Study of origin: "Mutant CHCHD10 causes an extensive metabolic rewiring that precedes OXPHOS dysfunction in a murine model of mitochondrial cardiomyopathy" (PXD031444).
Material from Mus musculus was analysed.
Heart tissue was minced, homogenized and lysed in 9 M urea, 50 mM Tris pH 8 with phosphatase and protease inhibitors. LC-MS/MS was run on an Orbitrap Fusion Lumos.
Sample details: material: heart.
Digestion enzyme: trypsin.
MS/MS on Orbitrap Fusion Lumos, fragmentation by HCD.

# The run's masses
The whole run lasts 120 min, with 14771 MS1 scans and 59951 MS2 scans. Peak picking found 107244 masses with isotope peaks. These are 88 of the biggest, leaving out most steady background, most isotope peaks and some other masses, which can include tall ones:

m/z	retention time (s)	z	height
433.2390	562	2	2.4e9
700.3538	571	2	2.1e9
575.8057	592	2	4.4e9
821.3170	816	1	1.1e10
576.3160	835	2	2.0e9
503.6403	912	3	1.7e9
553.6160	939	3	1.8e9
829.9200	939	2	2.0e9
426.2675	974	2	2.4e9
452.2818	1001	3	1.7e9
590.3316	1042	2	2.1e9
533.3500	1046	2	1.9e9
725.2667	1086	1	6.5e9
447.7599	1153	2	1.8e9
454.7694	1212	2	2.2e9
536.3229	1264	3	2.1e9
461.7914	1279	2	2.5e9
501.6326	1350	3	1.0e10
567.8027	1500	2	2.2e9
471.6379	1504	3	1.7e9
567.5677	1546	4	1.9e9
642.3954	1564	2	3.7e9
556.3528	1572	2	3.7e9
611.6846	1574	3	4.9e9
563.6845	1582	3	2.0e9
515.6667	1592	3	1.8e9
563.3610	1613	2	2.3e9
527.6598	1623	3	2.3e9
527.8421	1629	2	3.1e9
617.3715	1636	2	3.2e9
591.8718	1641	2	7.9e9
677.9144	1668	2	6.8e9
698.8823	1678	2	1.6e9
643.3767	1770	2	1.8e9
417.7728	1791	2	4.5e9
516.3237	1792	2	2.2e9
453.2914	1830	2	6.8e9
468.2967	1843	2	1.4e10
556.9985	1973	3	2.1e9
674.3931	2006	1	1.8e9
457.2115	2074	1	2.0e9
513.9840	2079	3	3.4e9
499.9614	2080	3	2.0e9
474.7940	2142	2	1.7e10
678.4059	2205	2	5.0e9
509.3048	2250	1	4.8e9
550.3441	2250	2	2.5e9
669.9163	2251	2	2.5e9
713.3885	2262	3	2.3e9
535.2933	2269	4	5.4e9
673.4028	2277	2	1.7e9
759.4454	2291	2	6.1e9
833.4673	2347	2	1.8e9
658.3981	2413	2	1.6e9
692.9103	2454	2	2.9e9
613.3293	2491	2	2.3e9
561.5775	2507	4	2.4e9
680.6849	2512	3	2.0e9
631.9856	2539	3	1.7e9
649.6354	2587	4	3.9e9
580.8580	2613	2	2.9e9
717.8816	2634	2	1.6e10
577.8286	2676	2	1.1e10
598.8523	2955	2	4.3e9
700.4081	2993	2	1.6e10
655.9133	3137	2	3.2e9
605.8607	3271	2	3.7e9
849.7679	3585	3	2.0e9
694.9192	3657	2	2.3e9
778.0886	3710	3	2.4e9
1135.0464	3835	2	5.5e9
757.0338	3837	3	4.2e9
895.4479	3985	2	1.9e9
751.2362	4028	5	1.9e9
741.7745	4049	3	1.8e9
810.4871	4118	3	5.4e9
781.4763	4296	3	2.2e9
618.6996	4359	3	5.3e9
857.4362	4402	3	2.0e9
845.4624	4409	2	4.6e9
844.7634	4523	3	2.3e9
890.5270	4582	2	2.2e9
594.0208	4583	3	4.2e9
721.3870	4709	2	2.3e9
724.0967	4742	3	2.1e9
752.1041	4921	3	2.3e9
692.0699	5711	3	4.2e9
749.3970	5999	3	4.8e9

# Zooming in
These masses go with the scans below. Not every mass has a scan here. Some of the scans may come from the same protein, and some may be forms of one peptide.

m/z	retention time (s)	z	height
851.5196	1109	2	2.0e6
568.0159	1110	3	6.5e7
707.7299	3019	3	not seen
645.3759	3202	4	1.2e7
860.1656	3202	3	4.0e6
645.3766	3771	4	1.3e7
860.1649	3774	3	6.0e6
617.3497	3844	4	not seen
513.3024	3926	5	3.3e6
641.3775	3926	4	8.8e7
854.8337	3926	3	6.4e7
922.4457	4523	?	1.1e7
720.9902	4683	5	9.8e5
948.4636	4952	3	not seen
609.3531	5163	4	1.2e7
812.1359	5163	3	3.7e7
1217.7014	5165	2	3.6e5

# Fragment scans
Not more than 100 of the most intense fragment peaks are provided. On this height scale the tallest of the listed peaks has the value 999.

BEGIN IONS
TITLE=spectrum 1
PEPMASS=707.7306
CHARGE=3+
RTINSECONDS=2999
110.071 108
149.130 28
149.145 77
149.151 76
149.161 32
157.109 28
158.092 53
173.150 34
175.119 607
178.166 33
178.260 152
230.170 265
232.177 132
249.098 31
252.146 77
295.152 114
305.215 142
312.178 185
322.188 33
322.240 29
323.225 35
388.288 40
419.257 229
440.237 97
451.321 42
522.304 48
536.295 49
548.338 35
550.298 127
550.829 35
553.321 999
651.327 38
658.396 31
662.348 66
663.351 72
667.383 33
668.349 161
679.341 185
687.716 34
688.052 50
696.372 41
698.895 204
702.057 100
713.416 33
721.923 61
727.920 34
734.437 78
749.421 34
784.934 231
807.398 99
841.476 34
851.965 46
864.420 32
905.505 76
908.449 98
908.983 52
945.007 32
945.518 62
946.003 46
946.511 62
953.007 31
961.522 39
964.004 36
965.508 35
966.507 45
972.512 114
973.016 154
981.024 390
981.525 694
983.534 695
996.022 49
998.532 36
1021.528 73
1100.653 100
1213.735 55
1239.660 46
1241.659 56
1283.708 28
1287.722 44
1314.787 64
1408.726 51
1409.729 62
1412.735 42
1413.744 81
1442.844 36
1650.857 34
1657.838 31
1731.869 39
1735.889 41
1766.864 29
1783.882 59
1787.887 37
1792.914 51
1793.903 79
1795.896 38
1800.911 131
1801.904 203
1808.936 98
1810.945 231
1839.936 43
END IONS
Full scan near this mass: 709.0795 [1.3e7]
Marked peaks:
110.071,imm H
157.109,y1-H2O
158.092,y1-NH3
175.119,y1
295.152,y2-NH3
305.215,cleaved tag
312.178,y2
419.257,b1
440.237,y3
522.304,a2
536.295,y4-NH3
548.338,internal K(+304.21)D
550.298,b2
550.829,y6^2
553.321,y4
651.327,y5-NH3
668.349,y5
679.341,b3
702.057,precursor-NH3^3
713.416,y9-NH3^2
721.923,y9^2
784.934,b8^2
807.398,b4
841.476,b9^2
851.965,y11^2
905.505,b10^2
908.449,b5
1021.528,b6
1100.653,y6
1213.735,y7
1314.787,y8
1442.844,y9
Putative peptide: (+304.21)-NMEQTIK(+304.21)DLQHR, probability 0.99

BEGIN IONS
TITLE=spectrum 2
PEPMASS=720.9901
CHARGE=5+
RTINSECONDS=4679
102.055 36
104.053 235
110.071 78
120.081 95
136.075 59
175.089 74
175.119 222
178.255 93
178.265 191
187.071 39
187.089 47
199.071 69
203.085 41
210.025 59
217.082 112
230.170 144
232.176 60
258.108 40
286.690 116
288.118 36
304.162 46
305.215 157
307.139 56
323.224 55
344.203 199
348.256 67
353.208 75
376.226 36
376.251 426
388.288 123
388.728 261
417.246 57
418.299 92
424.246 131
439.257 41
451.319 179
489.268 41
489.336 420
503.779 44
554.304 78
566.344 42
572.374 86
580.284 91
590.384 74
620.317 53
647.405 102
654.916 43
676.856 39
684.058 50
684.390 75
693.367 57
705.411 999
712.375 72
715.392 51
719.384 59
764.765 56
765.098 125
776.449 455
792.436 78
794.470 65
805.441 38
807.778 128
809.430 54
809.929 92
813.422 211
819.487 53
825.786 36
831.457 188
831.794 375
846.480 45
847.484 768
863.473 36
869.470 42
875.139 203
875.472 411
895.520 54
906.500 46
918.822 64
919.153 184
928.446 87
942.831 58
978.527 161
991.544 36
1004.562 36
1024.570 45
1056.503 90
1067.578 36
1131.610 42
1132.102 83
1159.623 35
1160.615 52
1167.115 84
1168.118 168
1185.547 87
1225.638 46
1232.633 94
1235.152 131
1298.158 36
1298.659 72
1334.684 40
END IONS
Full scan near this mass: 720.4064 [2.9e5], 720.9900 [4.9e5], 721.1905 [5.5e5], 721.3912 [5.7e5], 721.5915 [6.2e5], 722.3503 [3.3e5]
Marked peaks:
102.055,imm E
104.053,imm M
110.071,imm H
175.089,internal AM-CO
175.119,y1
187.071,internal DA
199.071,internal TD-H2O
203.085,internal AM
217.082,internal TD
258.108,internal EQ
288.118,internal TDA
304.162,y2
305.215,cleaved tag
348.256,a1
376.251,b1
417.246,y3
489.336,b2
554.304,y4
572.374,b3-H2O
590.384,b3
684.058,y12^3
684.390,y12^3 iso1
705.411,b4
712.375,y6
764.765,y14^3
765.098,y14^3 iso1
776.449,b5
805.441,internal K(+304.21)EQD
807.778,y15^3
809.430,y11^2
809.929,y11^2 iso1
813.422,y7
819.487,a6
831.457,y16^3
831.794,y16^3 iso1
847.484,b6
875.139,y17^3
875.472,y17^3 iso1
918.822,y18^3
919.153,y18^3 iso1
928.446,y8
978.527,b7
1056.503,y9
1185.547,y10
Putative peptide: (+304.21)-AITDAAMMAEELK(+304.21)K(+304.21)EQDTSAHLER, probability 0.99

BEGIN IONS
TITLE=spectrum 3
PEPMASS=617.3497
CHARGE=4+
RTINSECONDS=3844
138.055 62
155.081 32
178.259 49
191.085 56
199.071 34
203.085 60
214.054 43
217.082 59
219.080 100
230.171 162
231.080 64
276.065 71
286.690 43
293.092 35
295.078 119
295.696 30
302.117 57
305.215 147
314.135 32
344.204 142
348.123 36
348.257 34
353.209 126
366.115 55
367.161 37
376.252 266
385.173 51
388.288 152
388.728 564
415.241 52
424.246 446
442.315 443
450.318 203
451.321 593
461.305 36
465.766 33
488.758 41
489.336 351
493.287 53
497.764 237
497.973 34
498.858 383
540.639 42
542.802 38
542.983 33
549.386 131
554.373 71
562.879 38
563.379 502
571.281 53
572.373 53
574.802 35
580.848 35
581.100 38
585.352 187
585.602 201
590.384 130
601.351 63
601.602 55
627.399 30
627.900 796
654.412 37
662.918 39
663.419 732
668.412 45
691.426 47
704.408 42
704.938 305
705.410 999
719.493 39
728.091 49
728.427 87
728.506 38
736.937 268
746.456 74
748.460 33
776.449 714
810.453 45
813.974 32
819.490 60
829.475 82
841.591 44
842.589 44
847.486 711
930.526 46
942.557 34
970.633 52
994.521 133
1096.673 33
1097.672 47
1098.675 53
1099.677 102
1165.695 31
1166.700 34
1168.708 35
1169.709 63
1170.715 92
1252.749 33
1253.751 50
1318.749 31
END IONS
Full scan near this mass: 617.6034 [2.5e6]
Relative to scan 2, this peptide measures about 1134.54 Da lighter. The peaks in common include that scan's b1, b2, b3, b4, b5 and b6. Shifted by that mass, divided by the ion's charge: that scan's y18^3 to 540.639 (y8^3 here).
Marked peaks:
191.085,internal AM(+15.99)-CO
199.071,internal TD-H2O
217.082,internal TD
219.080,internal AM(+15.99)
295.078,internal M(+15.99)M(+15.99)
305.215,cleaved tag
348.123,internal M(+15.99)AE
348.257,a1
366.115,internal AM(+15.99)M(+15.99)
376.252,b1
442.315,y2^2
451.321,y1
489.336,b2
498.858,y3^2
540.639,y8^3
554.373,y4-H2O^2
563.379,y4^2
572.373,b3-H2O
590.384,b3
601.351,precursor-CH4SO^4
601.602,precursor-CH4SO^4 iso1
627.900,y5^2
654.412,y6-H2O^2
663.419,y6^2
704.938,y7-CH4SO^2
705.410,b4
728.427,y7-NH3^2
736.937,y7^2
776.449,b5
810.453,y8^2
819.490,a6
829.475,b6-H2O
847.486,b6
930.526,b7-CH4SO
994.521,b7
Putative peptide: (+304.21)-AITDAAM(+15.99)M(+15.99)AEELK(+304.21)K(+304.21), probability 0.99

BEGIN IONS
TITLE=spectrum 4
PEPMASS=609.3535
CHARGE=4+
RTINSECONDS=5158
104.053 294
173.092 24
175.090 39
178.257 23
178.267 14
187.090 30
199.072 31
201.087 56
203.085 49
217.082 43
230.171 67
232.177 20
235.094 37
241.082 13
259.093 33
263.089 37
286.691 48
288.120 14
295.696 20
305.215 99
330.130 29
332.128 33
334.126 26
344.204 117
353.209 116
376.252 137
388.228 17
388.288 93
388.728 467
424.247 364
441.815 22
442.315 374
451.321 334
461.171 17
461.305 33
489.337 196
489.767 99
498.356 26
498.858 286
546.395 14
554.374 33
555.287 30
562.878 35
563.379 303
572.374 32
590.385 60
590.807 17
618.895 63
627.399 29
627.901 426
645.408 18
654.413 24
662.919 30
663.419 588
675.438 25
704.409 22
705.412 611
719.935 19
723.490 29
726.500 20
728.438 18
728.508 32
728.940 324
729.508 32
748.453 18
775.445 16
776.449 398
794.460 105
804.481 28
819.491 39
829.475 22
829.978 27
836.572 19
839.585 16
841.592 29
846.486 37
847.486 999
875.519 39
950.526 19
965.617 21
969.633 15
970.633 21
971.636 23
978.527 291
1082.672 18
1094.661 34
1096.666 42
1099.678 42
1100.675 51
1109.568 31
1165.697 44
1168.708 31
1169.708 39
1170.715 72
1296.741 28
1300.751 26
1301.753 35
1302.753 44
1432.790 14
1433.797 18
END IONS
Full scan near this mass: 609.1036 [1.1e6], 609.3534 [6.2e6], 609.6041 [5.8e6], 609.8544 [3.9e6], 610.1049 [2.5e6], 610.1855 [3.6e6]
Compared with scan 3, this peptide measures about 31.98 Da lighter. Recurring here: scan 3's b5, b6, y1, y2^2, y3^2, y4^2, y5^2 and y6^2. Moved by the same mass, divided by the ion's charge: scan 3's y8^2 to 794.460.
Marked peaks:
104.053,imm M
173.092,internal AE-CO
175.090,internal AM-CO
199.072,internal TD-H2O
201.087,internal AE
203.085,internal AM
217.082,internal TD
235.094,internal MM-CO
241.082,internal EE-H2O
259.093,internal EE
263.089,internal MM
288.120,internal TDA
305.215,cleaved tag
330.130,internal AEE
332.128,internal MAE
334.126,internal AMM
376.252,b1
442.315,y2^2
451.321,y1
461.171,internal MAEE
489.337,b2
498.858,y3^2
546.395,internal LK(+304.21)
554.374,y4-H2O^2
563.379,y4^2
572.374,b3-H2O
590.385,b3
618.895,y5-H2O^2
627.901,y5^2
654.413,y6-H2O^2
663.419,y6^2
675.438,internal ELK(+304.21)
705.412,b4
719.935,y7-H2O^2
728.940,y7^2
748.453,a5
776.449,b5
794.460,y8^2
804.481,internal EELK(+304.21)
819.491,a6
829.475,b6-H2O
829.978,y9^2
847.486,b6
950.526,a7
978.527,b7
1109.568,b8
Putative peptide: (+304.21)-AITDAAMMAEELK(+304.21)K(+304.21), probability 0.99

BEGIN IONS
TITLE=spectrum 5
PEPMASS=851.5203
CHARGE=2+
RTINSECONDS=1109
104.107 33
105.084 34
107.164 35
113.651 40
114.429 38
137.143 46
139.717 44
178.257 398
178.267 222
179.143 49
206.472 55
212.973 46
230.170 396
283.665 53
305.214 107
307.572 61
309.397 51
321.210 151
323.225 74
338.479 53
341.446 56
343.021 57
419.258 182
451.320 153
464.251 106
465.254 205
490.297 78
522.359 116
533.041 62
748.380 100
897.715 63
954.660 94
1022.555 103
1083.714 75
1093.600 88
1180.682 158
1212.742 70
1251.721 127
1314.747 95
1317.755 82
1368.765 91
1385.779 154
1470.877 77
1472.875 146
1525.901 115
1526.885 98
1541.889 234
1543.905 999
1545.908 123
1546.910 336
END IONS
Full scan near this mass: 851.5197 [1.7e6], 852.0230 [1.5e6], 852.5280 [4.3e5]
Marked peaks:
305.214,cleaved tag
419.258,b1
451.320,y1
490.297,b2
522.359,y2
748.380,b4
954.660,y3
1180.682,b5
1212.742,y5
1251.721,b6
Putative peptide: (+304.21)-NAEEK(+304.21)AK(+304.21), probability 0.99

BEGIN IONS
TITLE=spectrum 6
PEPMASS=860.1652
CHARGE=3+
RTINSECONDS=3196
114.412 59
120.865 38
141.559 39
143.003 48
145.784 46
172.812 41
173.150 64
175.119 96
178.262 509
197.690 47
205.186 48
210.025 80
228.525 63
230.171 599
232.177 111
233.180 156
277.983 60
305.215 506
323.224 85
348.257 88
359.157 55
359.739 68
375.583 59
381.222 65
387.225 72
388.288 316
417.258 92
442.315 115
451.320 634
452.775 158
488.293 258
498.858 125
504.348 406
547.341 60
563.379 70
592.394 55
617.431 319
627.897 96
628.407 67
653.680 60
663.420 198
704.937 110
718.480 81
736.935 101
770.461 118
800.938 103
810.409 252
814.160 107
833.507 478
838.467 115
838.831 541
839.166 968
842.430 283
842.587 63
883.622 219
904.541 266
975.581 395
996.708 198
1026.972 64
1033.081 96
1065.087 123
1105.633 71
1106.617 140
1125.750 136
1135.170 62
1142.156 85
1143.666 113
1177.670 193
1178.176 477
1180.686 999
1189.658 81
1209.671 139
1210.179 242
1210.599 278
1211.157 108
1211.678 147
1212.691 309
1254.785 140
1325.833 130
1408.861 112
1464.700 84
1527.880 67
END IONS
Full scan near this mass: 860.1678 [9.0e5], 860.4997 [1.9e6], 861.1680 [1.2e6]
Relative to scan 3, this peptide measures about 112.10 Da heavier. Recurring here: scan 3's y1, y2^2, y3^2, y4^2, y5^2, y6^2 and y7^2. Shifted by that mass: that scan's b7 to 1106.617 (b8 here).
Marked peaks:
305.215,cleaved tag
359.157,internal TDAA
359.739,b4^2
417.258,b5^2
442.315,y2^2
451.320,y1
452.775,b6^2
488.293,b7^2
498.858,y3^2
504.348,b2
563.379,y4^2
617.431,b3
627.897,y5^2
663.420,y6^2
704.937,y7-CH4SO^2
718.480,b4
736.935,y7^2
833.507,b5
838.831,precursor-CH4SO^3
839.166,precursor-CH4SO^3 iso1
883.622,y2
904.541,b6
975.581,b7
996.708,y3
1065.087,y14-NH3^2
1106.617,b8
1125.750,y4
1189.658,b9-CH4SO
1254.785,y5
1325.833,y6
1408.861,y7-CH4SO
Putative peptide: K(+304.21)AITDAAMM(+15.99)AEELK(+304.21)K(+304.21), probability 0.98

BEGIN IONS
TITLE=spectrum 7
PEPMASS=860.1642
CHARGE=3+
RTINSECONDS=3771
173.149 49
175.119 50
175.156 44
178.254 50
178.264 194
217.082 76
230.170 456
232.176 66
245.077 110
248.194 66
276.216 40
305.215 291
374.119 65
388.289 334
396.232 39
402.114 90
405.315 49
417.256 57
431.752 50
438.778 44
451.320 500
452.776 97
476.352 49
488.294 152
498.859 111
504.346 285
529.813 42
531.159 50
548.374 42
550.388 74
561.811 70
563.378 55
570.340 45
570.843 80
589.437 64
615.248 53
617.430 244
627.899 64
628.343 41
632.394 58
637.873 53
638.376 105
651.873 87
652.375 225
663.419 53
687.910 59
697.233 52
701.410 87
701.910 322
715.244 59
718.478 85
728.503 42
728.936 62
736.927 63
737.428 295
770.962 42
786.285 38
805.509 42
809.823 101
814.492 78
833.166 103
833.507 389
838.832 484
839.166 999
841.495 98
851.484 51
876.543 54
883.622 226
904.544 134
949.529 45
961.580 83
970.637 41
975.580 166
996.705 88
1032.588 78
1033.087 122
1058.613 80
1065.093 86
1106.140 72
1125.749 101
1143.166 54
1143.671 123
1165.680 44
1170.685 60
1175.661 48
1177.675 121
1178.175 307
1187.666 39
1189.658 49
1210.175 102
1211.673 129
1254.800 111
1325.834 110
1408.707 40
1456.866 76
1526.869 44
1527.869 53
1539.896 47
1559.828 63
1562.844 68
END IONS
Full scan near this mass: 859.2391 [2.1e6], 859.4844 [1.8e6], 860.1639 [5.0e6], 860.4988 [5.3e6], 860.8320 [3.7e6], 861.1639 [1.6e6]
The same precursor as scan 6, but 10 min later. A modification may sit on another residue here, which would move the fragments between the two sites. Shared peaks include that scan's y3, y3^2, y4, y4^2, y5, y5^2, y6 and y6^2.
Marked peaks:
305.215,cleaved tag
405.315,a1
417.256,b5^2
451.320,y1
452.776,b6^2
476.352,a2
488.294,b7^2
498.859,y3^2
504.346,b2
561.811,b8^2
563.378,y4^2
589.437,a3
617.430,b3
627.899,y5^2
663.419,y6^2
718.478,b4
728.936,y7^2
805.509,a5
833.507,b5
838.832,precursor-CH4SO^3
839.166,precursor-CH4SO^3 iso1
876.543,a6
883.622,y2
904.544,b6
975.580,b7
996.705,y3
1058.613,b8-CH4SO
1125.749,y4
1189.658,b9-CH4SO
1254.800,y5
1325.834,y6
1456.866,y7
Putative peptide: K(+304.21)AITDAAM(+15.99)MAEELK(+304.21)K(+304.21), probability 0.95

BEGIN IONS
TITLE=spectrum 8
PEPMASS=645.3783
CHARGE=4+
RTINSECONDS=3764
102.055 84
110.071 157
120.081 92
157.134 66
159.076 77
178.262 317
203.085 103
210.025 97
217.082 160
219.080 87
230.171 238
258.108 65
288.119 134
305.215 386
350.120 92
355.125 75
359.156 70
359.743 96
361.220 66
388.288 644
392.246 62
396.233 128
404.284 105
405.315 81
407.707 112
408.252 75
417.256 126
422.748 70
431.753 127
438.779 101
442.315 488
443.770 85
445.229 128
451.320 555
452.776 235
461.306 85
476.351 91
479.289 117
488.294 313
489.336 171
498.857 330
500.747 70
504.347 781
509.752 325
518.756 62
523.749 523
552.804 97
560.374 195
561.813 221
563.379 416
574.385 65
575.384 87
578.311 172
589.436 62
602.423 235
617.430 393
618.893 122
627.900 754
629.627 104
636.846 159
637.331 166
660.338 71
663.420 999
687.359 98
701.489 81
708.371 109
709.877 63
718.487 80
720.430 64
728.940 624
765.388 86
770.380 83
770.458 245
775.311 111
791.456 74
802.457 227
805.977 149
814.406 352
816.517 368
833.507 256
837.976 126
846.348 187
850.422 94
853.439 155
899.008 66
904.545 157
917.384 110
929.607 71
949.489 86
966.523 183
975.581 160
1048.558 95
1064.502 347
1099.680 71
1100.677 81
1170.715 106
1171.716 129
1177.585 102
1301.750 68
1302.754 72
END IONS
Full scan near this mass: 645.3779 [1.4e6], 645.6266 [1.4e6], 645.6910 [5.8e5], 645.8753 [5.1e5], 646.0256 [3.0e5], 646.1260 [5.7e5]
Same neutral mass as scan 6, in a different charge state, but 9 min later. A modification may sit on another residue here, which would move the fragments between the two sites. Recurring here: that scan's b7, b7^2, y1, y2^2, y3^2, y4^2, y5^2 and y6^2.
Marked peaks:
102.055,imm E
203.085,internal MA
217.082,internal TD
219.080,internal AM(+15.99)
258.108,internal DAA
288.119,internal TDA
305.215,cleaved tag
350.120,internal AM(+15.99)M
359.156,internal TDAA
359.743,b4^2
405.315,a1
408.252,b5-H2O^2
417.256,b5^2
442.315,y2^2
443.770,b6-H2O^2
451.320,y1
452.776,b6^2
476.351,a2
479.289,b7-H2O^2
488.294,b7^2
498.857,y3^2
504.347,b2
552.804,b8-H2O^2
561.813,b8^2
563.379,y4^2
589.436,a3
617.430,b3
618.893,y5-H2O^2
627.900,y5^2
663.420,y6^2
720.430,y7-NH3^2
728.940,y7^2
770.458,y8-CH4SO^2
802.457,y8^2
805.977,y9-CH4SO^2
833.507,b5
837.976,y9^2
904.545,b6
975.581,b7
Putative peptide: K(+304.21)AITDAAM(+15.99)MAEELK(+304.21)K(+304.21), probability 0.99

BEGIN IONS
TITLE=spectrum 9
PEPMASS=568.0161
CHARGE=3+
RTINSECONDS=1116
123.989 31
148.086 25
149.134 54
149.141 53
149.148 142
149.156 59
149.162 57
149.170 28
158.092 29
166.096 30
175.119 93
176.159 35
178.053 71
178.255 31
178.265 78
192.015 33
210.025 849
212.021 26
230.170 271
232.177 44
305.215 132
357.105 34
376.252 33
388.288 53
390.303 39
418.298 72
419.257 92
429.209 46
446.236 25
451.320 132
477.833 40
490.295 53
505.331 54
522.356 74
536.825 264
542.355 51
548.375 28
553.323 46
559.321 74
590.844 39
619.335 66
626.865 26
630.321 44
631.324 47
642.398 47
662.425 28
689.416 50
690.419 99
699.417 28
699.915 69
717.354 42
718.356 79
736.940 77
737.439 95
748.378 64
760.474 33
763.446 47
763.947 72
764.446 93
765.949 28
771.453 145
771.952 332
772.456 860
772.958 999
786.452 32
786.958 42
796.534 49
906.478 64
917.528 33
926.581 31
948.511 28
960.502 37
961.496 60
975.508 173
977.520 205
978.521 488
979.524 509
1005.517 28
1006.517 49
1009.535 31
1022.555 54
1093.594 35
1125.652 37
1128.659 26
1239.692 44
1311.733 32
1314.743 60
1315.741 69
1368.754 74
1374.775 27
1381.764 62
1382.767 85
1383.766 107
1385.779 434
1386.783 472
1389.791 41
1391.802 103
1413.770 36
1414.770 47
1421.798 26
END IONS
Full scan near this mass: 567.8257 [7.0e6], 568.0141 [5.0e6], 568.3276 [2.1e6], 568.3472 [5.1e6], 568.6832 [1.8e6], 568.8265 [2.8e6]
The same neutral mass as scan 5, in a different charge state and at about the same time. The peaks in common include scan 5's b1, b2, b4, y1 and y2.
Marked peaks:
305.215,cleaved tag
419.257,b1
451.320,y1
477.833,y3^2
490.295,b2
505.331,y2-NH3
522.356,y2
542.355,y4^2
590.844,b5^2
619.335,b3
642.398,y6^2
748.378,b4
Putative peptide: (+304.21)-NAEEK(+304.21)AK(+304.21), probability 0.90

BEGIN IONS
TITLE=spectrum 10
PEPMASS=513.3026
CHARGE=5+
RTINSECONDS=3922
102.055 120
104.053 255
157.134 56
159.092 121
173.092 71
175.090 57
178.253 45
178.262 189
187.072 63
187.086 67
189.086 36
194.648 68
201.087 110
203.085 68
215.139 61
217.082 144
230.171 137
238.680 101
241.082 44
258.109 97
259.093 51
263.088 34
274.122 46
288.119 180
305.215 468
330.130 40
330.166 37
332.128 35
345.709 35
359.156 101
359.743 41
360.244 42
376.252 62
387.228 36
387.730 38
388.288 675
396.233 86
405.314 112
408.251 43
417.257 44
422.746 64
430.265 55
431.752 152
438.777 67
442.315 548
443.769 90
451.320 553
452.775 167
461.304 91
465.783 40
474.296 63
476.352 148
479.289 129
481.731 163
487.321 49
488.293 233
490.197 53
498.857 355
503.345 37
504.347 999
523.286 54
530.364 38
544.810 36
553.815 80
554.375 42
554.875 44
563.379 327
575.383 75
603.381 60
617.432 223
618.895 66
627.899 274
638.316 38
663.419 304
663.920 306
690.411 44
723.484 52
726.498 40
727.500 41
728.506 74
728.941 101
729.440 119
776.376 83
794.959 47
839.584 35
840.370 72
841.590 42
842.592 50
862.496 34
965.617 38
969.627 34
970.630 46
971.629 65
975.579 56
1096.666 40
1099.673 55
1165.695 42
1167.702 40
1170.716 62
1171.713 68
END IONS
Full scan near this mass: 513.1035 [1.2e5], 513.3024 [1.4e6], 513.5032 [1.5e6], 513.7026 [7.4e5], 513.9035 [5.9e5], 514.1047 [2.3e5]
Compared with scan 7, the neutral mass is about 15.99 Da lighter. Shared peaks include that scan's b7, b7^2, y1, y3^2, y4^2, y5^2, y6^2 and y7^2. Shifted by that mass, divided by the ion's charge: that scan's b8^2 to 553.815.
Marked peaks:
102.055,imm E
104.053,imm M
173.092,internal AE-CO
175.090,internal AM-CO
187.072,internal DA
189.086,internal TD-CO
201.087,internal AE
203.085,internal AM
215.139,internal IT
217.082,internal TD
241.082,internal EE-H2O
258.109,internal DAA
259.093,internal EE
263.088,internal MM
274.122,internal AAM
288.119,internal TDA
305.215,cleaved tag
330.130,internal AEE
330.166,internal ITD
332.128,internal MAE
359.156,internal TDAA
359.743,b4^2
405.314,a1
408.251,b5-H2O^2
417.257,b5^2
442.315,y2^2
443.769,b6-H2O^2
451.320,y1
452.775,b6^2
476.352,a2
479.289,b7-H2O^2
487.321,b2-NH3
488.293,b7^2
498.857,y3^2
504.347,b2
544.810,b8-H2O^2
553.815,b8^2
554.375,y4-H2O^2
554.875,y4-H2O^2 iso1
563.379,y4^2
617.432,b3
618.895,y5-H2O^2
627.899,y5^2
663.419,y6^2
663.920,y6^2 iso1
728.941,y7^2
729.440,y7^2 iso1
975.579,b7
Putative peptide: K(+304.21)AITDAAMMAEELK(+304.21)K(+304.21), probability 0.95

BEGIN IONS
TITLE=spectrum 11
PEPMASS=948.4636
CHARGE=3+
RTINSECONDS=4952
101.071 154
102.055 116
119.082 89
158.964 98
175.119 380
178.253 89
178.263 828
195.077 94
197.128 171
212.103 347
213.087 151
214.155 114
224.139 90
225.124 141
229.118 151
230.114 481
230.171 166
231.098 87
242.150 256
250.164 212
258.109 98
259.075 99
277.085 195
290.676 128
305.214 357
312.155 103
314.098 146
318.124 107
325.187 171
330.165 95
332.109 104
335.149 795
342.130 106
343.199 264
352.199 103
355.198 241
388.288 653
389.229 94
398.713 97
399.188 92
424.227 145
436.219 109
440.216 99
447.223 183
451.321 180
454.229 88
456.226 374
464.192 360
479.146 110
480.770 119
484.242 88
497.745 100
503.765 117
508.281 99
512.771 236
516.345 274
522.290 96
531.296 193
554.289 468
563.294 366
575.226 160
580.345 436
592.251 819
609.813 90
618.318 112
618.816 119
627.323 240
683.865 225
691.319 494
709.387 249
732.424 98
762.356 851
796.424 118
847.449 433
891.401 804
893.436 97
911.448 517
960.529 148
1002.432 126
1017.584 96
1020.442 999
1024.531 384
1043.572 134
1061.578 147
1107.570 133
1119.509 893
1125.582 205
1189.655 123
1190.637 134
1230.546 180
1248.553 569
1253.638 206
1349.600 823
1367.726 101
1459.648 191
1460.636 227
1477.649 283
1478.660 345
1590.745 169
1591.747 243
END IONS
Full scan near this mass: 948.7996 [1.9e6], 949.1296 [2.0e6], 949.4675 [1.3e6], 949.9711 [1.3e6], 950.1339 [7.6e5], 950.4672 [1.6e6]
Marked peaks:
101.071,imm Q
102.055,imm E
175.119,y1
212.103,internal TQ-H2O
213.087,internal TE-H2O
214.155,internal QL-CO
229.118,internal DL
230.114,internal TQ
231.098,internal TE
242.150,internal QL
258.109,internal QE
259.075,internal M(+15.99)E-H2O
277.085,internal M(+15.99)E
290.676,b2^2
305.214,cleaved tag
312.155,internal DLT-H2O
314.098,internal ESD-H2O
318.124,y2-NH3
325.187,internal LTQ-H2O
330.165,internal DLT
332.109,internal ESD
335.149,y2
343.199,internal LTQ
355.198,b3^2
398.713,b4^2
447.223,b5-H2O^2
456.226,b5^2
464.192,y3
479.146,internal M(+15.99)ESD
503.765,b6-H2O^2
512.771,b6^2
516.345,b2-CH4SO
554.289,b7-H2O^2
563.294,b7^2
575.226,y4-NH3
580.345,b2
592.251,y4
618.318,b8-H2O^2
618.816,b8-H2O^2 iso1
627.323,b8^2
683.865,b9^2
691.319,y5
709.387,b3
732.424,b4-CH4SO
762.356,y6
796.424,b4
847.449,b5-CH4SO
891.401,y7
893.436,b5-H2O
911.448,b5
960.529,b6-CH4SO
1002.432,y8-H2O
1020.442,y8
1024.531,b6
1061.578,b7-CH4SO
1107.570,b7-H2O
1119.509,y9
1125.582,b7
1230.546,y10-H2O
1248.553,y10
1253.638,b8
1349.600,y11
1459.648,y12-H2O
1460.636,y12-NH3
1477.649,y12
1478.660,y12 iso1
1590.745,y13
1591.747,y13 iso1
Putative peptide: K(+304.21)M(+15.99)ESDLTQLQTEVEEAVQEC(+57.02)R, probability 0.95

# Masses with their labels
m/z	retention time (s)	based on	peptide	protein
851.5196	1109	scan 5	(+304.21)-NAEEK(+304.21)AK(+304.21)	Myh6 (or a close relative)
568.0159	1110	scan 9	(+304.21)-NAEEK(+304.21)AK(+304.21)	Myh6 (or a close relative)
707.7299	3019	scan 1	(+304.21)-NMEQTIK(+304.21)DLQHR	Myh6 (or a close relative)
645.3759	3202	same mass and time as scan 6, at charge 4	K(+304.21)AITDAAMM(+15.99)AEELK(+304.21)K(+304.21)	Myh6 (or a close relative)
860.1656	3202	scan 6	K(+304.21)AITDAAMM(+15.99)AEELK(+304.21)K(+304.21)	Myh6 (or a close relative)
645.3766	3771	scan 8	K(+304.21)AITDAAM(+15.99)MAEELK(+304.21)K(+304.21)	Myh6 (or a close relative)
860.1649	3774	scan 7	K(+304.21)AITDAAM(+15.99)MAEELK(+304.21)K(+304.21)	Myh6 (or a close relative)
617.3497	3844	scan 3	(+304.21)-AITDAAM(+15.99)M(+15.99)AEELK(+304.21)K(+304.21)	Myh6 (or a close relative)
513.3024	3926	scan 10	K(+304.21)AITDAAMMAEELK(+304.21)K(+304.21)	Myh6 (or a close relative)
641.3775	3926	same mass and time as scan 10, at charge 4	K(+304.21)AITDAAMMAEELK(+304.21)K(+304.21)	Myh6 (or a close relative)
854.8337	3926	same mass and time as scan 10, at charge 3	K(+304.21)AITDAAMMAEELK(+304.21)K(+304.21)	Myh6 (or a close relative)
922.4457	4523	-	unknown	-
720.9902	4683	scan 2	(+304.21)-AITDAAMMAEELK(+304.21)K(+304.21)EQDTSAHLER	Myh6 (or a close relative)
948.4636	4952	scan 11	K(+304.21)M(+15.99)ESDLTQLQTEVEEAVQEC(+57.02)R	Myh6
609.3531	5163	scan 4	(+304.21)-AITDAAMMAEELK(+304.21)K(+304.21)	Myh6 (or a close relative)
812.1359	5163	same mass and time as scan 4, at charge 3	(+304.21)-AITDAAMMAEELK(+304.21)K(+304.21)	Myh6 (or a close relative)
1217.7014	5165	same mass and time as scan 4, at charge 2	(+304.21)-AITDAAMMAEELK(+304.21)K(+304.21)	Myh6 (or a close relative)

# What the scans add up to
- Scans 1, 2, 3, 4, 5, 6, 7, 8, 9, 10 and 11: 6 peptides of Myosin-6 (Myh6, Q02566). These scans cover residues 1731-1783 and 1787-1798 of its 1938 residues. 5 of the peptides could also come from a close relative.